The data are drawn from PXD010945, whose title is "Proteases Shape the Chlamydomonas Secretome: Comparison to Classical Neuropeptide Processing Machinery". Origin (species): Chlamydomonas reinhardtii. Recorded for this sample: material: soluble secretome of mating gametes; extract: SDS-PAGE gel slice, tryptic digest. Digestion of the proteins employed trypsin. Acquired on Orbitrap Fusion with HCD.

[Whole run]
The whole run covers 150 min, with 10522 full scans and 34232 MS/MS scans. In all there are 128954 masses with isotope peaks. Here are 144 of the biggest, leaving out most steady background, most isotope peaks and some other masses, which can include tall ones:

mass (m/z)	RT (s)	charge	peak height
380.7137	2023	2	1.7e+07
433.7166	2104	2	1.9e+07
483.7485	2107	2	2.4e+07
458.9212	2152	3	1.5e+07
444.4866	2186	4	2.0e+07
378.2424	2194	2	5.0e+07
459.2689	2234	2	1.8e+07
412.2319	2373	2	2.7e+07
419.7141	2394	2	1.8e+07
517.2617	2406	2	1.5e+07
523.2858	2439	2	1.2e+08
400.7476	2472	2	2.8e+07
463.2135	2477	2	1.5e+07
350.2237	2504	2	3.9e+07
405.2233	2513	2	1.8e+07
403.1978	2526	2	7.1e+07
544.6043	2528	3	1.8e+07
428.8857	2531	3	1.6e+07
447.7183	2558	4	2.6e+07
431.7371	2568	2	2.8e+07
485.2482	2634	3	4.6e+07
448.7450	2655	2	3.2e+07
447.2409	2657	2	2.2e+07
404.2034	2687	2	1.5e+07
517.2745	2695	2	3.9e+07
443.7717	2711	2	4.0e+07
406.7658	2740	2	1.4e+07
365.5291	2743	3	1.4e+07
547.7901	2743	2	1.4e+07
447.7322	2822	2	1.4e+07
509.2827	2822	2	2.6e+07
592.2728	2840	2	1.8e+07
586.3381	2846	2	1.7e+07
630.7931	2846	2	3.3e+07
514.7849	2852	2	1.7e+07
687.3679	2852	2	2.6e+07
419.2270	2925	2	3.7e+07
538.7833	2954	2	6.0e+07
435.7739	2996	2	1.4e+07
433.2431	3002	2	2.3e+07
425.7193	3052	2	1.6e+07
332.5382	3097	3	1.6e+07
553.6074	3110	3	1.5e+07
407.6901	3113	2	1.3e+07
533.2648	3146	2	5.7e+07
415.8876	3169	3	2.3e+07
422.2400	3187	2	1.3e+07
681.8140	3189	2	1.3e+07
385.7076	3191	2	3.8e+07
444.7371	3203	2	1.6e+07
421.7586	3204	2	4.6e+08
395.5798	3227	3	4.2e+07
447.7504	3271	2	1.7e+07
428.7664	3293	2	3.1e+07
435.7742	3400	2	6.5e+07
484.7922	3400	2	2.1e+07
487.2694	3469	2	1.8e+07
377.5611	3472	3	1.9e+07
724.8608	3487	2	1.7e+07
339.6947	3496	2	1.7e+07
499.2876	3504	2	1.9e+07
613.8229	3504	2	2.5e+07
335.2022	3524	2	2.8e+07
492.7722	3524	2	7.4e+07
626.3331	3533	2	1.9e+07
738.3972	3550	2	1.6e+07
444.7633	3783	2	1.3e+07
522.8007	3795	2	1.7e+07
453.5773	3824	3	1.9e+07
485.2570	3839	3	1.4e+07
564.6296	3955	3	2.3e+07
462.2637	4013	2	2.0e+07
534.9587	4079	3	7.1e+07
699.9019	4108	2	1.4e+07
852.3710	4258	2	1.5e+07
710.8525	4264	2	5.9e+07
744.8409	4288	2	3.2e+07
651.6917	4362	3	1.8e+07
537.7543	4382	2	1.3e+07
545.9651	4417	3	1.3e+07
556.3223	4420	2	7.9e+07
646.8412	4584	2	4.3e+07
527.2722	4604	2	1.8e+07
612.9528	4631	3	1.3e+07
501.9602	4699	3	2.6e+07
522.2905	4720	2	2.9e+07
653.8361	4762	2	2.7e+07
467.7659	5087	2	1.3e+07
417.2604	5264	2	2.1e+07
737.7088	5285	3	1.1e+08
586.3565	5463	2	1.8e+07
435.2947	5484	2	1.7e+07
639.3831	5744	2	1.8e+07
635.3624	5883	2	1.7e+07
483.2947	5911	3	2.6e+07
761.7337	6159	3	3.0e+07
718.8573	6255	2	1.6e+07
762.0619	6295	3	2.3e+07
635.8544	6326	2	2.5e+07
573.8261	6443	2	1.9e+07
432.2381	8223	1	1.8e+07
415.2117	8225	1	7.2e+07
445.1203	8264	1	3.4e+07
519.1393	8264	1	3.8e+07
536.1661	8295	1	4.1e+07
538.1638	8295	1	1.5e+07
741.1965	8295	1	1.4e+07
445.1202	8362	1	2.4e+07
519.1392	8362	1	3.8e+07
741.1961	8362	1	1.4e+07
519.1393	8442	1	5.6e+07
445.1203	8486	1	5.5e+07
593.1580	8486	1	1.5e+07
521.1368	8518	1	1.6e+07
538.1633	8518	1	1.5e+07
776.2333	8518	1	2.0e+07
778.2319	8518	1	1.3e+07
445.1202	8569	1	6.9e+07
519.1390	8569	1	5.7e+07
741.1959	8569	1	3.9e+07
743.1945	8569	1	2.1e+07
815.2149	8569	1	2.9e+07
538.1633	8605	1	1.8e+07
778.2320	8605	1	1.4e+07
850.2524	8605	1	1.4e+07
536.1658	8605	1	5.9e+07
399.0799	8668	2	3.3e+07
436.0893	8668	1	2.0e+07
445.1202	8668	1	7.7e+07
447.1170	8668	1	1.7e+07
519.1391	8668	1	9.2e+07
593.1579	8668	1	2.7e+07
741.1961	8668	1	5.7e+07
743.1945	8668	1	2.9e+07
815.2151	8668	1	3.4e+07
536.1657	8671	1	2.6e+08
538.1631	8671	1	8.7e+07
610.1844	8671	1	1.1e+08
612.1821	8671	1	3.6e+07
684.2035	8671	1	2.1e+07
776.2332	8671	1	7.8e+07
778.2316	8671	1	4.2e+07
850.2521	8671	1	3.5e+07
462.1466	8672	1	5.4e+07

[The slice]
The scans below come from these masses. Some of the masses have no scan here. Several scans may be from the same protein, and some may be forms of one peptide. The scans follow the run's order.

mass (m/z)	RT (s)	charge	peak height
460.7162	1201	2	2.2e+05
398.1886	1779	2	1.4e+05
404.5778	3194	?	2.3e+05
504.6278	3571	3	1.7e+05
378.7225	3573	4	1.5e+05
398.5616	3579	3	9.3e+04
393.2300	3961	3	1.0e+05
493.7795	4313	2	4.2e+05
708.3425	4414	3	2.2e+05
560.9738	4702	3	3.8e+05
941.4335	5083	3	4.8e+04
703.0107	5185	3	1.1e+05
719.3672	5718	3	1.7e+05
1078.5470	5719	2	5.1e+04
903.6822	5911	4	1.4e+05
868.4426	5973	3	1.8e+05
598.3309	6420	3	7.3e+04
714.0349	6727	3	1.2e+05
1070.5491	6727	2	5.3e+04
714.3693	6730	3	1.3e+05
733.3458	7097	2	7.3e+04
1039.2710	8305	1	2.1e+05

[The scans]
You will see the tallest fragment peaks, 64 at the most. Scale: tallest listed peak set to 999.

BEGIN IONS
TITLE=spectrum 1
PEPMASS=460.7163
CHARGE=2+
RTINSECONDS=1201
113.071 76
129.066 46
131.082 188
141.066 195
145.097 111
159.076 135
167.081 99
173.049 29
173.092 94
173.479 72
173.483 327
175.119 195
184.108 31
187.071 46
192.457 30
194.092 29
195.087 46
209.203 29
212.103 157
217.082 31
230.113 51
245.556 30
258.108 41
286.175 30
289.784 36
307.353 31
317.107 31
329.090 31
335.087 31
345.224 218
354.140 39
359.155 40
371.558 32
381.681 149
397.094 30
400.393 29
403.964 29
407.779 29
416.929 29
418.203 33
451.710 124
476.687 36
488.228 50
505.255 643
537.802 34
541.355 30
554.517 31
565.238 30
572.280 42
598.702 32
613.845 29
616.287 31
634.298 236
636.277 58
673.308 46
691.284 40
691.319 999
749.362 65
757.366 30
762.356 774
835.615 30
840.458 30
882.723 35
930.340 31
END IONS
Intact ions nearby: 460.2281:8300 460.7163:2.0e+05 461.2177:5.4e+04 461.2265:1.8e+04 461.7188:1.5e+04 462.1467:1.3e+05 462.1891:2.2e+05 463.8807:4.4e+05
Ion assignments: 129.07 internal-AG, 131.08 a2, 141.07 b2-H2O, 145.10 internal-TA-CO, 159.08 b2, 173.09 internal-TA, 175.12 y1, 187.07 internal-GE, 212.10 b3-H2O, 230.11 b3, 258.11 internal-AGE, 345.22 y3, 359.16 internal-TAGE, 381.68 y7^2, 451.71 p-H2O^2, 488.23 y4-NH3, 505.26 y4, 616.29 y5-H2O, 634.30 y5, 673.31 y6-H2O, 691.32 y6, 762.36 y7
Proposed sequence: GTAGEC(cam)GLR
Est. probability: 99%
Protein: Aminotransferase class I/classII large domain-containing protein (CHLRE_10g451950v5, A8HZZ4)

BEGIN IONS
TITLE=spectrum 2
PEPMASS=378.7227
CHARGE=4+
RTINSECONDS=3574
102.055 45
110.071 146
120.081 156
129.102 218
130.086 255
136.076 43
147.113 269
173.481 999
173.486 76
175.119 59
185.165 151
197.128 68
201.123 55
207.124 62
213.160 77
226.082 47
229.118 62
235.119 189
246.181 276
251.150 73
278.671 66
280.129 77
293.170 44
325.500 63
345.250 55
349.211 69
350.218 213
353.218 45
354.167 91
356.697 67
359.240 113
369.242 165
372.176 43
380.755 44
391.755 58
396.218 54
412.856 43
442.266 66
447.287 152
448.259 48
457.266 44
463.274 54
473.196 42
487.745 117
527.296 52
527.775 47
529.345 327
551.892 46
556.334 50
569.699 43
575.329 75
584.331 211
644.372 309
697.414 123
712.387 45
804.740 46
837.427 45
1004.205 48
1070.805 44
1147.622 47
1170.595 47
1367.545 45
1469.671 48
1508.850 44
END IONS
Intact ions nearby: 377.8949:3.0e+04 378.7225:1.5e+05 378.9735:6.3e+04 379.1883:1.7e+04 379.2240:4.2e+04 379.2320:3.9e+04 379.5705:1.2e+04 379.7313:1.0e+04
Ion assignments: 102.06 E immonium, 110.07 H immonium, 129.10 y1-H2O, 130.09 y1-NH3, 147.11 y1, 185.17 a2, 213.16 b2, 246.18 y2, 345.25 y3, 349.21 b6^2, 350.22 b3, 372.18 internal-HPH, 442.27 y4-NH3, 527.30 b9^2, 556.33 a5, 575.33 internal-PHLLN, 584.33 b5, 697.41 b6
Proposed sequence: VLHPHLLNENVVK
Est. probability: 99%
Protein: Aminotransferase class I/classII large domain-containing protein (CHLRE_10g451950v5, A8HZZ4)

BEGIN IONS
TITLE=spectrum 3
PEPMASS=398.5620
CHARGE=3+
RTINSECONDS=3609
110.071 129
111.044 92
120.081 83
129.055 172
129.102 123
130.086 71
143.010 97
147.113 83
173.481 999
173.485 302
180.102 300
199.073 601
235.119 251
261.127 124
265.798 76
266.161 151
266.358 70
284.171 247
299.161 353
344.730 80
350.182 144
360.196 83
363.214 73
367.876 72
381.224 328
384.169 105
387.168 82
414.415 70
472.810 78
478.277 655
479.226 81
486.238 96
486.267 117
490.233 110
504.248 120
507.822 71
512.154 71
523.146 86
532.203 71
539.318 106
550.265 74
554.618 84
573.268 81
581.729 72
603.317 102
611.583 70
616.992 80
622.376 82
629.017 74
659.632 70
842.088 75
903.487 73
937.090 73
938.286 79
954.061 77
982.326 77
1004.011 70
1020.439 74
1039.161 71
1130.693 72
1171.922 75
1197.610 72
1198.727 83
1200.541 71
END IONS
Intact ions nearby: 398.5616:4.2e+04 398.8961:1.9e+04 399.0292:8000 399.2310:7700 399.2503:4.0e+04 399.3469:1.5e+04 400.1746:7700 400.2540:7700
Ion assignments: 110.07 H immonium, 129.10 y1-H2O, 130.09 y1-NH3, 147.11 y1, 261.13 b2, 266.16 y2-H2O, 284.17 y2, 360.20 b3, 363.21 y3-H2O, 381.22 y3, 478.28 y4, 486.24 b5-H2O, 504.25 b5, 539.32 b6-CH4SO, 603.32 b6
Proposed sequence: LM(ox)VSGVLPPHK
Est. probability: 99%
Protein: Enoyl reductase (ER) domain-containing protein (CHLRE_11g476550v5, A8J6Y3)

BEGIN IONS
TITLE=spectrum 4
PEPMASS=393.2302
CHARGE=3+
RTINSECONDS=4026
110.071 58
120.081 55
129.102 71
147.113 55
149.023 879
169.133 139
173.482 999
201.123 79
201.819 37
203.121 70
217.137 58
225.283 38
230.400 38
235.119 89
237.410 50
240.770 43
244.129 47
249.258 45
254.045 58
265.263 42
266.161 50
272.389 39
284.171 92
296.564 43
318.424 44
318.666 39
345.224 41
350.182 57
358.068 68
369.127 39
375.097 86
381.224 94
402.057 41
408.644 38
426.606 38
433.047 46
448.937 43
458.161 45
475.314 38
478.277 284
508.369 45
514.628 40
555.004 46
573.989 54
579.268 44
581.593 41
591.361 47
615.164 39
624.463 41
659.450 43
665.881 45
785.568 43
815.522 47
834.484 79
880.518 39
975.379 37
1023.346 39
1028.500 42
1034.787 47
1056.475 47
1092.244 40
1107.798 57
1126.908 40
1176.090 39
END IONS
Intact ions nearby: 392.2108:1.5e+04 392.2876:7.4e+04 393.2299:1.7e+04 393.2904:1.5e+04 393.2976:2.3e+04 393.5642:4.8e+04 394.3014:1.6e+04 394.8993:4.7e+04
Compared with scan 3, this peptide measures about 16.00 Da lighter. The peaks in common include scan 3's y1, y2, y3 and y4.
Ion assignments: 110.07 H immonium, 129.10 y1-H2O, 147.11 y1, 217.14 a2, 266.16 y2-H2O, 284.17 y2, 381.22 y3, 478.28 y4, 591.36 y5, 834.48 y8
Proposed sequence: LMVSGVLPPHK
Est. probability: 90%
Protein: Enoyl reductase (ER) domain-containing protein (CHLRE_11g476550v5, A8J6Y3)

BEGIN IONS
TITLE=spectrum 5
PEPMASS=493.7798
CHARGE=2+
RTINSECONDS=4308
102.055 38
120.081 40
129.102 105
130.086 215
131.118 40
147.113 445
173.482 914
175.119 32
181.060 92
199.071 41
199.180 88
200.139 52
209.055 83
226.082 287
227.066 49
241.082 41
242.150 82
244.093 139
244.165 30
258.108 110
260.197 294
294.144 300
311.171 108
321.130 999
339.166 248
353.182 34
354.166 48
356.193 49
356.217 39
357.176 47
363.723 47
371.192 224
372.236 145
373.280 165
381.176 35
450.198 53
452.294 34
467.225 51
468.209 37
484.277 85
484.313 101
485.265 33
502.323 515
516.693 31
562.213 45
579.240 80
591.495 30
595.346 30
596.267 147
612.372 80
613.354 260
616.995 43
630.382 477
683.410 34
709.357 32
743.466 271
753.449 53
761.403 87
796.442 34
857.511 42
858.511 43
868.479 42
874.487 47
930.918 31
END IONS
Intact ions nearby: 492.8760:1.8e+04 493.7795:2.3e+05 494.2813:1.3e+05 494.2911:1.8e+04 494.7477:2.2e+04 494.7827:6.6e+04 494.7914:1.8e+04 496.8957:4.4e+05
Ion assignments: 102.06 a1, 129.10 y1-H2O, 130.09 y1-NH3, 147.11 y1, 226.08 b2-H2O, 227.07 b2-NH3, 242.15 internal-LQ, 244.09 b2, 258.11 internal-QE, 260.20 y2, 339.17 b3-H2O, 353.18 internal-LQE-H2O, 356.19 internal-NLQ, 356.22 internal-ELI, 357.18 b3, 363.72 y6-NH3^2, 371.19 internal-LQE, 372.24 y6^2, 373.28 y3, 467.23 b4-H2O, 468.21 b4-NH3, 484.28 internal-LQEL, 484.31 y4-H2O, 485.27 p-NH3^2, 502.32 y4, 596.27 b5-H2O, 612.37 y5-H2O, 613.35 y5-NH3, 630.38 y5, 709.36 b6-H2O, 743.47 y6, 857.51 y7, 858.51 y7 M+1
Proposed sequence: ENLQELIK
Est. probability: 99%
Protein: Aminotransferase class I/classII large domain-containing protein (CHLRE_10g451950v5, A8HZZ4)

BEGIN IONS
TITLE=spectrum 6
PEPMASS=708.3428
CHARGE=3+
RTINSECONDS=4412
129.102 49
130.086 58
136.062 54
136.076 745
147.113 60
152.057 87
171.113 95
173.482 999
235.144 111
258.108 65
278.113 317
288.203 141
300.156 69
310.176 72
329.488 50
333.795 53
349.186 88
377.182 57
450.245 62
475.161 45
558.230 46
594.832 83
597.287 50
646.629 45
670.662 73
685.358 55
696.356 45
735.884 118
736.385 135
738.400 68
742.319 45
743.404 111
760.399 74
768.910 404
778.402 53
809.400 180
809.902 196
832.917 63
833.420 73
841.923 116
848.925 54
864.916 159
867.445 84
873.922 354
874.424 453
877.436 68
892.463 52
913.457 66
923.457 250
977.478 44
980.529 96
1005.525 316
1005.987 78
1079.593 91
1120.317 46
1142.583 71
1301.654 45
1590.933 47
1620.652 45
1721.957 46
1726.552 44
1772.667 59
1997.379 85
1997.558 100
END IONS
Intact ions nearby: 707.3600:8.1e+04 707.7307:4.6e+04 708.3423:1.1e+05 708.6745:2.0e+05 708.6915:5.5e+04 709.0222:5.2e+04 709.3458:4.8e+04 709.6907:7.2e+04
Ion assignments: 129.10 y1-H2O, 130.09 y1-NH3, 136.08 Y immonium, 147.11 y1, 278.11 b3, 310.18 y2, 349.19 a4, 377.18 b4, 597.29 internal-PGAIEE, 685.36 y12^2, 735.88 y13^2, 736.39 y13^2 M+1, 809.40 y14^2, 809.90 y14^2 M+1, 841.92 y15-CH4SO^2, 864.92 y15-H2O^2, 873.92 y15^2, 874.42 y15^2 M+1, 923.46 y16^2, 1005.53 y9, 1142.58 y10
Proposed sequence: GGYVEM(ox)TNIHPGAIEEVYK
Est. probability: 99%
Protein: Aminotransferase class I/classII large domain-containing protein (CHLRE_10g451950v5, A8HZZ4)
Likely also present: IGEAGC(cam)PSTTAVLENAHGLAR, 3+, precursor 708.69. Ions: 171.11 b2, 300.16 b3, 738.40 y7, 867.45 y8, 980.53 y9, 1079.59 y10

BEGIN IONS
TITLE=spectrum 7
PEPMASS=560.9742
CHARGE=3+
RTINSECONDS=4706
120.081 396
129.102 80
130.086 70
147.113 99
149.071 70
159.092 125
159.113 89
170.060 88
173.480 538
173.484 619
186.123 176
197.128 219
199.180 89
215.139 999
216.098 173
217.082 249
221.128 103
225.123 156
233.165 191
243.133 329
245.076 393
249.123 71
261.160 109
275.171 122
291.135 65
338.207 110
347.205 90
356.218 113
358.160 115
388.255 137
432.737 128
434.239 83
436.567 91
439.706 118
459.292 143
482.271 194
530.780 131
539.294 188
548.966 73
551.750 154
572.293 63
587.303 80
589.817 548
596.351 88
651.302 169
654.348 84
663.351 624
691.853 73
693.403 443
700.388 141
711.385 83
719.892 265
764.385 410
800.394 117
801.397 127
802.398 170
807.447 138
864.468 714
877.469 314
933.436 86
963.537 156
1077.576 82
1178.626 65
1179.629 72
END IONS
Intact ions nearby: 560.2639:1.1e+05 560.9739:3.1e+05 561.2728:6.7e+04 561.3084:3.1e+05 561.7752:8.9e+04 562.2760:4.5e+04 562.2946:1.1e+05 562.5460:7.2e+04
Ion assignments: 120.08 F immonium, 129.10 y1-H2O, 130.09 y1-NH3, 147.11 y1, 215.14 a2, 216.10 internal-TN, 221.13 internal-FT-CO, 225.12 b2-H2O, 233.17 internal-IF-CO, 243.13 b2, 249.12 internal-FT, 261.16 internal-IF, 275.17 y3, 338.21 b3-H2O, 347.21 y7^2, 356.22 b3, 388.26 y4, 432.74 y9^2, 459.29 y5, 482.27 y10^2, 530.78 y11-NH3^2, 539.29 y11^2, 589.82 y12^2, 596.35 y6, 654.35 y13-H2O^2, 663.35 y13^2, 693.40 y7, 711.39 y14-NH3^2, 719.89 y14^2, 807.45 y8, 864.47 y9, 963.54 y10, 1077.58 y11, 1178.63 y12, 1179.63 y12 M+1
Proposed sequence: EIIFTNVGNPHALGAK
Est. probability: 99%
Protein: Aminotransferase class I/classII large domain-containing protein (CHLRE_10g451950v5, A8HZZ4)

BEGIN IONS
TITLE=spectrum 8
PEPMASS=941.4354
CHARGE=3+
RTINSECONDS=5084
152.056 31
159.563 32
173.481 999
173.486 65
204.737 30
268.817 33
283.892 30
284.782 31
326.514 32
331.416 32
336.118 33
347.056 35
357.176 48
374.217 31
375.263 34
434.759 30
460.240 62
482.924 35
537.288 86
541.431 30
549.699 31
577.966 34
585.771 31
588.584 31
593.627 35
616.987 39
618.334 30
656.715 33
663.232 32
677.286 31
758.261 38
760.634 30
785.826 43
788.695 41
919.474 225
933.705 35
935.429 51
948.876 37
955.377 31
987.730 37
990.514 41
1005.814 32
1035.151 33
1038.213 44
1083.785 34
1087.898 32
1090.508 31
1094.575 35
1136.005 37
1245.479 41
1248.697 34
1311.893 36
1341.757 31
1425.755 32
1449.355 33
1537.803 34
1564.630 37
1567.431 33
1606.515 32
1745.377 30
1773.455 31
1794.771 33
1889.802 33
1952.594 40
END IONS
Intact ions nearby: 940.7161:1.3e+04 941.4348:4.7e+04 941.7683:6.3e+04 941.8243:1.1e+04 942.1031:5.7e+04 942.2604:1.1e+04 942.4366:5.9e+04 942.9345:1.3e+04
Ion assignments: 336.12 b3, 460.24 y9^2, 537.29 y5, 677.29 b6, 919.47 y9, 935.43 p-H2O^3, 955.38 b8, 990.51 y10
Proposed sequence: YGDVNQDYC(cam)VVQEVYAPGEVPAGHR
Est. probability: 90%
Protein: PPM-type phosphatase domain-containing protein (CHLRE_03g198000v5, A0A2K3DYR9)

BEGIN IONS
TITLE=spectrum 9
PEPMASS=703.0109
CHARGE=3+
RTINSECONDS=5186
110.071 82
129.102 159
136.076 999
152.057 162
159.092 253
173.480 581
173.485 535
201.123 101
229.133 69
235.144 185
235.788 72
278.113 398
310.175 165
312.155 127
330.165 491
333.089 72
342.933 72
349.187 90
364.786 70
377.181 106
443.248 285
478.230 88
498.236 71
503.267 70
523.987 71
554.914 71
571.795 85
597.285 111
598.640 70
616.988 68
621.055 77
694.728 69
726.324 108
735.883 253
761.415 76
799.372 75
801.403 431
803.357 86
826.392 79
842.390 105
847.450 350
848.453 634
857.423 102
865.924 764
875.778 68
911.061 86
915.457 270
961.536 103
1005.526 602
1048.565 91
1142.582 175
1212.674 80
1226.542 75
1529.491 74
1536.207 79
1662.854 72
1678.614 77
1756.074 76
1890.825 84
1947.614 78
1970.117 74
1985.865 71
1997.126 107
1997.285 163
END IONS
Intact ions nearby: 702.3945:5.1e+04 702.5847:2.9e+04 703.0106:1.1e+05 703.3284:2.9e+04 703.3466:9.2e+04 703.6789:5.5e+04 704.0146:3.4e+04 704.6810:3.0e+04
Relative to scan 6, the neutral mass is about 16.00 Da lighter. The peaks in common include that scan's b3, b4, y2, y9, y10 and y13^2. Shifted by that mass, divided by the ion's charge: scan 6's y14^2 to 801.40, y15^2 to 865.92, y16^2 to 915.46.
Ion assignments: 110.07 H immonium, 129.10 y1-H2O, 136.08 Y immonium, 278.11 b3, 310.18 y2, 349.19 a4, 377.18 b4, 503.27 y9^2, 571.80 y10^2, 597.29 internal-PGAIEE, 735.88 y13^2, 801.40 y14^2, 865.92 y15^2, 915.46 y16^2, 1005.53 y9, 1142.58 y10
Proposed sequence: GGYVEMTNIHPGAIEEVYK
Est. probability: 90%
Protein: Aminotransferase class I/classII large domain-containing protein (CHLRE_10g451950v5, A8HZZ4)

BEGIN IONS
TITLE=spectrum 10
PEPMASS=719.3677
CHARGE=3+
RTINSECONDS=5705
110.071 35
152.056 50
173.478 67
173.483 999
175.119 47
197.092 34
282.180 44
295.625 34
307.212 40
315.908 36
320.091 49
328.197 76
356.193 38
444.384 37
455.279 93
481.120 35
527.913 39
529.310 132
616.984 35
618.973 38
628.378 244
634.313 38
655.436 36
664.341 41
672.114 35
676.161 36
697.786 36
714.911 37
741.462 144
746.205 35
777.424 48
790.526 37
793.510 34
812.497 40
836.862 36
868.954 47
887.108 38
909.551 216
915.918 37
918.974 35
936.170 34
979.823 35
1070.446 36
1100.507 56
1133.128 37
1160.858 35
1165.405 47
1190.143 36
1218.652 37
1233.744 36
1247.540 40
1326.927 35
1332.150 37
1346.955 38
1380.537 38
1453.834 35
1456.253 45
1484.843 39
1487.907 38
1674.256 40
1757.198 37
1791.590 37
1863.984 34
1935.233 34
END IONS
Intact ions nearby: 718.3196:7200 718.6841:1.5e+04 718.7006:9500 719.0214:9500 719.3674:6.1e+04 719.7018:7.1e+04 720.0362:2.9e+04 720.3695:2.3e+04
Ion assignments: 175.12 y1, 282.18 internal-PAI, 320.09 internal-GDM(ox), 328.20 y3-NH3, 356.19 b5, 455.28 y9^2, 529.31 y5, 628.38 y6, 741.46 y7, 812.50 y8, 909.55 y9, 1100.51 b12, 1247.54 b13
Proposed sequence: GAAGVLEC(cam)VAGDM(ox)PAIVSPAVR
Est. probability: 90%
Protein: Enoyl reductase (ER) domain-containing protein (CHLRE_11g476550v5, A8J6Y3)

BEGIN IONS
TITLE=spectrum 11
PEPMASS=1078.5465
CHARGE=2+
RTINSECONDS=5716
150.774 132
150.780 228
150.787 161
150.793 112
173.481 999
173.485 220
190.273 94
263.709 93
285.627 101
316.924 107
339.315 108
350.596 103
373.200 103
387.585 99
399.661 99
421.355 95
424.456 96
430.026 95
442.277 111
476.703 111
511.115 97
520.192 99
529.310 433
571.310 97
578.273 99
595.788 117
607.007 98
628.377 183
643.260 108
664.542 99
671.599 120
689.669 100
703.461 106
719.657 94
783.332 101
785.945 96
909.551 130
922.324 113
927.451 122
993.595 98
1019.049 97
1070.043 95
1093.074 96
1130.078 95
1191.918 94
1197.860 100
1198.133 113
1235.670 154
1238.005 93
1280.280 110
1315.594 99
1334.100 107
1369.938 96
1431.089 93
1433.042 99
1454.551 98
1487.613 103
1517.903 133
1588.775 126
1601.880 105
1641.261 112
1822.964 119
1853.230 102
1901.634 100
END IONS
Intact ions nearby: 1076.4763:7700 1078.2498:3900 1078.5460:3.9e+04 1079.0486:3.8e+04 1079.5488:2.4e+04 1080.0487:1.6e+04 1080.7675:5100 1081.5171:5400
Same neutral mass as scan 10, in a different charge state and at about the same time. The peaks in common include that scan's y5, y6 and y9.
Ion assignments: 442.28 y4, 529.31 y5, 628.38 y6, 909.55 y9, 1070.04 p-NH3^2, 1235.67 y13-CH4SO
Proposed sequence: GAAGVLEC(cam)VAGDM(ox)PAIVSPAVR
Est. probability: 60%
Protein: Enoyl reductase (ER) domain-containing protein (CHLRE_11g476550v5, A8J6Y3), if the peptide is right

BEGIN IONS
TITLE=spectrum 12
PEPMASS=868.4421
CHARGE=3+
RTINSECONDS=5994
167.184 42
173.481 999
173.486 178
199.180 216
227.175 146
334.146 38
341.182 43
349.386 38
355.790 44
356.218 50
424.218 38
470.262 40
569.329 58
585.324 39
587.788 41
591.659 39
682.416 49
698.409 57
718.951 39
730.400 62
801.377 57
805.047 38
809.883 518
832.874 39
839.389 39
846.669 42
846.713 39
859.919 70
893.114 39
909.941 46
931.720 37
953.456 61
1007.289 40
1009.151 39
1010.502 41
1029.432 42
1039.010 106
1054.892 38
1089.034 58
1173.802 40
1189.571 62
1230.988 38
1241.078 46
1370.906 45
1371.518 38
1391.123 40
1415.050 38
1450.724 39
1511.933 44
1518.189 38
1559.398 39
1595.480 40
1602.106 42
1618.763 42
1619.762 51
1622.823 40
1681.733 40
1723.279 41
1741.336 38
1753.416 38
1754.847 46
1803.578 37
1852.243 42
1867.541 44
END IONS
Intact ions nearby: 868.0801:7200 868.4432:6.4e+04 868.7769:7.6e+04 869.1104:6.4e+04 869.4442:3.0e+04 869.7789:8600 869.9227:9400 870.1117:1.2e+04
Ion assignments: 199.18 a2, 227.18 b2, 341.18 internal-VPGS, 356.22 b3, 585.32 b6, 698.41 b7, 730.40 y6, 801.38 y15-NH3^2, 809.88 y15^2, 909.94 y17^2, 953.46 y18^2, 1089.03 y21^2, 1618.76 y15, 1619.76 y15 M+1
Proposed sequence: LLEATGISTVPGSGFGQEEGTFHLR
Est. probability: 90%
Protein: Aminotransferase class I/classII large domain-containing protein (CHLRE_10g451950v5, A8HZZ4)

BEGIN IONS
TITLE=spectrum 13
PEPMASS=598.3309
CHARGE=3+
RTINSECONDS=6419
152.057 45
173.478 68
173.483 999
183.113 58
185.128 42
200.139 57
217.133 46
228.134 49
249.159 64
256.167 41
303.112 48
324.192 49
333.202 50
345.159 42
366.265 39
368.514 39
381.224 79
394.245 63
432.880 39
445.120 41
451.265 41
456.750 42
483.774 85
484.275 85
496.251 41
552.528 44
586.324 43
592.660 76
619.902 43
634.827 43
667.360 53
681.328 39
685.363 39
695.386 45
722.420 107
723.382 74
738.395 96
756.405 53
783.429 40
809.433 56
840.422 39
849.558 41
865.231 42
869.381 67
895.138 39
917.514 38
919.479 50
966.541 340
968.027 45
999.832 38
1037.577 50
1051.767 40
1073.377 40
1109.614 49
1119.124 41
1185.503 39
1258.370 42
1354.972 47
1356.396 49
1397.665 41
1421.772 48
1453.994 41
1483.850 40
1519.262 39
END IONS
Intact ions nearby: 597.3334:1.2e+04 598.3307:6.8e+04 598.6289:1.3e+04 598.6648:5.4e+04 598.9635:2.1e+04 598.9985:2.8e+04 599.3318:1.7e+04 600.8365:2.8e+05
Ion assignments: 200.14 a2, 228.13 b2, 303.11 internal-C(cam)AA, 324.19 b3-NH3, 345.16 internal-ALC(cam), 381.22 y3, 394.25 b4-H2O, 483.77 y8^2, 484.28 y8^2 M+1, 496.25 y4, 586.32 internal-PFLLD, 592.66 p-NH3^3, 634.83 y11^2, 667.36 b6-H2O, 685.36 b6, 722.42 y6, 723.38 internal-PFLLDH, 738.40 b7-H2O, 756.41 b7, 783.43 y14^2, 809.43 b8-H2O, 966.54 y8, 1037.58 y9
Proposed sequence: QVLALC(cam)AAPFLLDHPK
Est. probability: 99%
Protein: Aminotransferase class I/classII large domain-containing protein (CHLRE_10g451950v5, A8HZZ4)

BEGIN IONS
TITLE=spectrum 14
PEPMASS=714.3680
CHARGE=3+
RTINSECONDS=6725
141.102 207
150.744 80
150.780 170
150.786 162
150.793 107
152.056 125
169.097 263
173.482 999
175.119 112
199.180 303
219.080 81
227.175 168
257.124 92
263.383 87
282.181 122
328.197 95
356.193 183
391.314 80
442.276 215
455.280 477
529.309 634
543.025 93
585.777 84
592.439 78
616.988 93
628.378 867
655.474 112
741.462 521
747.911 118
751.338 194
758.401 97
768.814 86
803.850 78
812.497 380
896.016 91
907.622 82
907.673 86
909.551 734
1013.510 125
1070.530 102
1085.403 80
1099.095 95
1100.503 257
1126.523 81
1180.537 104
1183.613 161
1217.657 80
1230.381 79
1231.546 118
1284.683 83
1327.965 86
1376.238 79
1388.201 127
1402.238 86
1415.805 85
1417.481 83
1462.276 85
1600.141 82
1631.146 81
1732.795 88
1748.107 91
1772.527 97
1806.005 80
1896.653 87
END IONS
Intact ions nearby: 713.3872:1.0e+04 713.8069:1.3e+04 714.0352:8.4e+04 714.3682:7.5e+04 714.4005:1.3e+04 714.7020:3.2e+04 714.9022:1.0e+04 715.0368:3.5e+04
Ion assignments: 141.10 internal-PA-CO, 169.10 internal-PA, 175.12 y1, 257.12 b4, 282.18 internal-PAI, 328.20 y3-NH3, 356.19 b5, 442.28 y4, 455.28 y9^2, 529.31 y5, 628.38 y6, 741.46 y7, 812.50 y8, 909.55 y9, 1100.50 b12, 1231.55 b13
Proposed sequence: GAAGVLEC(cam)VAGDMPAIVSPAVR isolated at M+1
Est. probability: 90%
Protein: Enoyl reductase (ER) domain-containing protein (CHLRE_11g476550v5, A8J6Y3)

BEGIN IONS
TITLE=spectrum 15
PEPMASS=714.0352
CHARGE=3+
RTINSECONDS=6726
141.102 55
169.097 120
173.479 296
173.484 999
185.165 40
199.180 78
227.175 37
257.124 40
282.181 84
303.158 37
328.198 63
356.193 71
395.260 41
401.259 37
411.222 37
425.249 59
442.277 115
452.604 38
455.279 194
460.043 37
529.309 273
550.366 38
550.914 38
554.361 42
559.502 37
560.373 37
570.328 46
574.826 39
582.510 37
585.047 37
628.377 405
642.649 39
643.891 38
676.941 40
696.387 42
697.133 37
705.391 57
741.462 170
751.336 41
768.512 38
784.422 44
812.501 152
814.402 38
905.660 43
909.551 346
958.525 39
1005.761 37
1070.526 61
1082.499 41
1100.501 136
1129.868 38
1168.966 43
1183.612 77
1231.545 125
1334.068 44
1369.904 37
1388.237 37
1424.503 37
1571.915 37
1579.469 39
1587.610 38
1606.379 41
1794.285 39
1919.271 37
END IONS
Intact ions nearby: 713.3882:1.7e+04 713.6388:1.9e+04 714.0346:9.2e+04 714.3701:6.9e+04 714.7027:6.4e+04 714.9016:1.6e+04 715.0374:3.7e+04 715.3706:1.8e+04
Against scan 10, the neutral mass is about 16.00 Da lighter. Shared peaks include that scan's b5, b12, y5, y6, y7, y8, y9 and y9^2. Shifted by that mass: that scan's b13 to 1231.55.
Ion assignments: 257.12 b4, 282.18 internal-PAI, 328.20 y3-NH3, 356.19 b5, 425.25 y4-NH3, 442.28 y4, 455.28 y9^2, 529.31 y5, 628.38 y6, 741.46 y7, 812.50 y8, 909.55 y9, 1082.50 b12-H2O, 1100.50 b12, 1231.55 b13
Proposed sequence: GAAGVLEC(cam)VAGDMPAIVSPAVR
Est. probability: 90%
Protein: Enoyl reductase (ER) domain-containing protein (CHLRE_11g476550v5, A8J6Y3)

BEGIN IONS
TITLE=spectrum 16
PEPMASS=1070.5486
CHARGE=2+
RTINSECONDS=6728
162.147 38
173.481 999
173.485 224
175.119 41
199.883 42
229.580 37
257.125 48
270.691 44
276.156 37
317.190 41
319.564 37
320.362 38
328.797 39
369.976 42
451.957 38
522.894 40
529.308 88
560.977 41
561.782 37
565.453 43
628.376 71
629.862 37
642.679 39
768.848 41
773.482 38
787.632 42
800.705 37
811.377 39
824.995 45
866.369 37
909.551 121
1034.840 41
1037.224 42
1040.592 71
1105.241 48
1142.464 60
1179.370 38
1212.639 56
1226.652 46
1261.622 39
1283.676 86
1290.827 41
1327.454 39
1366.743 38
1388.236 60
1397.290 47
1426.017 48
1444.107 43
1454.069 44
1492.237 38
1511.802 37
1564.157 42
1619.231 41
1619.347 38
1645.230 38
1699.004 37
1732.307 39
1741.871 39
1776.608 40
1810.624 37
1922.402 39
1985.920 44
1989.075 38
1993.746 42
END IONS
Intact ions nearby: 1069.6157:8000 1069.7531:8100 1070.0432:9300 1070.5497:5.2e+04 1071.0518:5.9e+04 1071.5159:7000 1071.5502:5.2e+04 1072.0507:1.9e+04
Same neutral mass as scan 15, in a different charge state and at about the same time. The peaks in common include scan 15's b4, y5, y6 and y9.
Ion assignments: 175.12 y1, 257.13 b4, 529.31 y5, 628.38 y6, 909.55 y9, 1040.59 y10, 1212.64 y12, 1283.68 y13
Proposed sequence: GAAGVLEC(cam)VAGDMPAIVSPAVR
Est. probability: 90%
Protein: Enoyl reductase (ER) domain-containing protein (CHLRE_11g476550v5, A8J6Y3)

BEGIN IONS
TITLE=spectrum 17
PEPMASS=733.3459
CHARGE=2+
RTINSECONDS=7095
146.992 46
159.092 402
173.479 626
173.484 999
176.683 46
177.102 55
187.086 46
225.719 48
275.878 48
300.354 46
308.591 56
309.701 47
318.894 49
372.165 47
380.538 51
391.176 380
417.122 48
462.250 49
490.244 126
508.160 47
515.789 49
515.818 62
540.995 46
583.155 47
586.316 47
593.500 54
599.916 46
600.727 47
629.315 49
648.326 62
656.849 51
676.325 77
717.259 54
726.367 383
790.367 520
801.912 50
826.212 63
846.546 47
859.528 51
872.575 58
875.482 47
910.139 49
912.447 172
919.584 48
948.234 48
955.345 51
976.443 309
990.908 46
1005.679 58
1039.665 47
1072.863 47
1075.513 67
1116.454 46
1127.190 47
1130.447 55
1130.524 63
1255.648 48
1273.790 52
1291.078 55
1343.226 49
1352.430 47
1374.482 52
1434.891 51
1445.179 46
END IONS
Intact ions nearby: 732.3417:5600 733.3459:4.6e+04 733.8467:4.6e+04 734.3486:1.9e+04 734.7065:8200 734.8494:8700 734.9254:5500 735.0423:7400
Ion assignments: 159.09 W immonium, 177.10 a2, 187.09 b2-H2O, 391.18 b3, 462.25 a4, 490.24 b4, 629.32 y5-CH4SO, 648.33 a5, 676.33 b5, 726.37 y6-CH4SO, 790.37 y6, 912.45 y7-CH4SO, 976.44 y7, 1075.51 y8
Proposed sequence: GFWVWPWM(ox)NAR
Est. probability: 90%
Protein: Enoyl reductase (ER) domain-containing protein (CHLRE_11g476550v5, A8J6Y3)

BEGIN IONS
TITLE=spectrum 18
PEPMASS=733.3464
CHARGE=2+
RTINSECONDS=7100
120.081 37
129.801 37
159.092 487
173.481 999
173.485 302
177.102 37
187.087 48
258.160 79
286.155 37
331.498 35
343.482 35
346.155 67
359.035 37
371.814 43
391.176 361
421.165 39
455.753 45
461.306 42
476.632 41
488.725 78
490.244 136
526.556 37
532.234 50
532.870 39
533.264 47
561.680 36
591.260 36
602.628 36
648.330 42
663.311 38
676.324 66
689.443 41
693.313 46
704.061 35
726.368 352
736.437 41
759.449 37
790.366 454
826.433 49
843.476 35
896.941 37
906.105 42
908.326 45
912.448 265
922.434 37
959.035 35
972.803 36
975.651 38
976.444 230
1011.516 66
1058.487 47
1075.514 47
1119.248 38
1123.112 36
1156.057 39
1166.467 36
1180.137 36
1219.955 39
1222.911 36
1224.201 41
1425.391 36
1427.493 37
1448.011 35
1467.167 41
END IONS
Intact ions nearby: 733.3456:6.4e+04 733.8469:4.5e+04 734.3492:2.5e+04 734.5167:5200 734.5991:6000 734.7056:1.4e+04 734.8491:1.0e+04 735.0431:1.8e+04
The same precursor as scan 17 and at about the same time. The peaks in common include that scan's b3, b4, b5, y6, y7 and y8.
Ion assignments: 120.08 F immonium, 159.09 W immonium, 177.10 a2, 187.09 b2-H2O, 391.18 b3, 488.73 y7^2, 490.24 b4, 648.33 a5, 676.32 b5, 693.31 y5, 726.37 y6-CH4SO, 790.37 y6, 912.45 y7-CH4SO, 976.44 y7, 1011.52 y8-CH4SO, 1058.49 y8-NH3, 1075.51 y8
Proposed sequence: GFWVWPWM(ox)NAR
Est. probability: 90%
Protein: Enoyl reductase (ER) domain-containing protein (CHLRE_11g476550v5, A8J6Y3)

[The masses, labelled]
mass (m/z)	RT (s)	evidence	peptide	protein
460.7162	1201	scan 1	GTAGEC(cam)GLR	Aminotransferase class I/classII large domain-containing protein (A8HZZ4)
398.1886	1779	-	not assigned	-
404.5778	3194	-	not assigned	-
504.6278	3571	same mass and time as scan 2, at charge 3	VLHPHLLNENVVK	Aminotransferase class I/classII large domain-containing protein (A8HZZ4)
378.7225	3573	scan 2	VLHPHLLNENVVK	Aminotransferase class I/classII large domain-containing protein (A8HZZ4)
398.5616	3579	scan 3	LM(ox)VSGVLPPHK	Enoyl reductase (ER) domain-containing protein (A8J6Y3)
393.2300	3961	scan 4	LMVSGVLPPHK	Enoyl reductase (ER) domain-containing protein (A8J6Y3)
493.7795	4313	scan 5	ENLQELIK	Aminotransferase class I/classII large domain-containing protein (A8HZZ4)
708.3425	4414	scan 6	GGYVEM(ox)TNIHPGAIEEVYK	Aminotransferase class I/classII large domain-containing protein (A8HZZ4)
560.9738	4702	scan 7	EIIFTNVGNPHALGAK	Aminotransferase class I/classII large domain-containing protein (A8HZZ4)
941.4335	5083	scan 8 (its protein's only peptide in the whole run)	YGDVNQDYC(cam)VVQEVYAPGEVPAGHR	PPM-type phosphatase domain-containing protein (A0A2K3DYR9) (rests on one peptide)
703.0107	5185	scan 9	GGYVEMTNIHPGAIEEVYK	Aminotransferase class I/classII large domain-containing protein (A8HZZ4)
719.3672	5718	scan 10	GAAGVLEC(cam)VAGDM(ox)PAIVSPAVR	Enoyl reductase (ER) domain-containing protein (A8J6Y3)
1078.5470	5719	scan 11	GAAGVLEC(cam)VAGDM(ox)PAIVSPAVR (uncertain)	Enoyl reductase (ER) domain-containing protein (A8J6Y3), if the peptide is right
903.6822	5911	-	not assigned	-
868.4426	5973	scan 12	LLEATGISTVPGSGFGQEEGTFHLR	Aminotransferase class I/classII large domain-containing protein (A8HZZ4)
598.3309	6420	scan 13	QVLALC(cam)AAPFLLDHPK	Aminotransferase class I/classII large domain-containing protein (A8HZZ4)
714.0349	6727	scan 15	GAAGVLEC(cam)VAGDMPAIVSPAVR	Enoyl reductase (ER) domain-containing protein (A8J6Y3)
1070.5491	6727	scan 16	GAAGVLEC(cam)VAGDMPAIVSPAVR	Enoyl reductase (ER) domain-containing protein (A8J6Y3)
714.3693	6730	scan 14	GAAGVLEC(cam)VAGDMPAIVSPAVR isolated at M+1	Enoyl reductase (ER) domain-containing protein (A8J6Y3)
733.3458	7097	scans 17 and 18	GFWVWPWM(ox)NAR	Enoyl reductase (ER) domain-containing protein (A8J6Y3)
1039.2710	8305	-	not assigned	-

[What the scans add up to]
- Scans 1, 2, 5, 6, 7, 9, 12 and 13: 7 peptides of Aminotransferase class I/classII large domain-containing protein (CHLRE_10g451950v5, A8HZZ4). These scans cover residues 53-65, 87-102, 109-124, 278-285, 340-367 and 468-492 of its 521 residues.
- Scans 3, 4, 10, 14, 15, 16, 17 and 18: 3 peptides of Enoyl reductase (ER) domain-containing protein (CHLRE_11g476550v5, A8J6Y3). These scans cover residues 230-251, 283-293 and 308-318 of its 347 residues. Scan 11 may belong here too.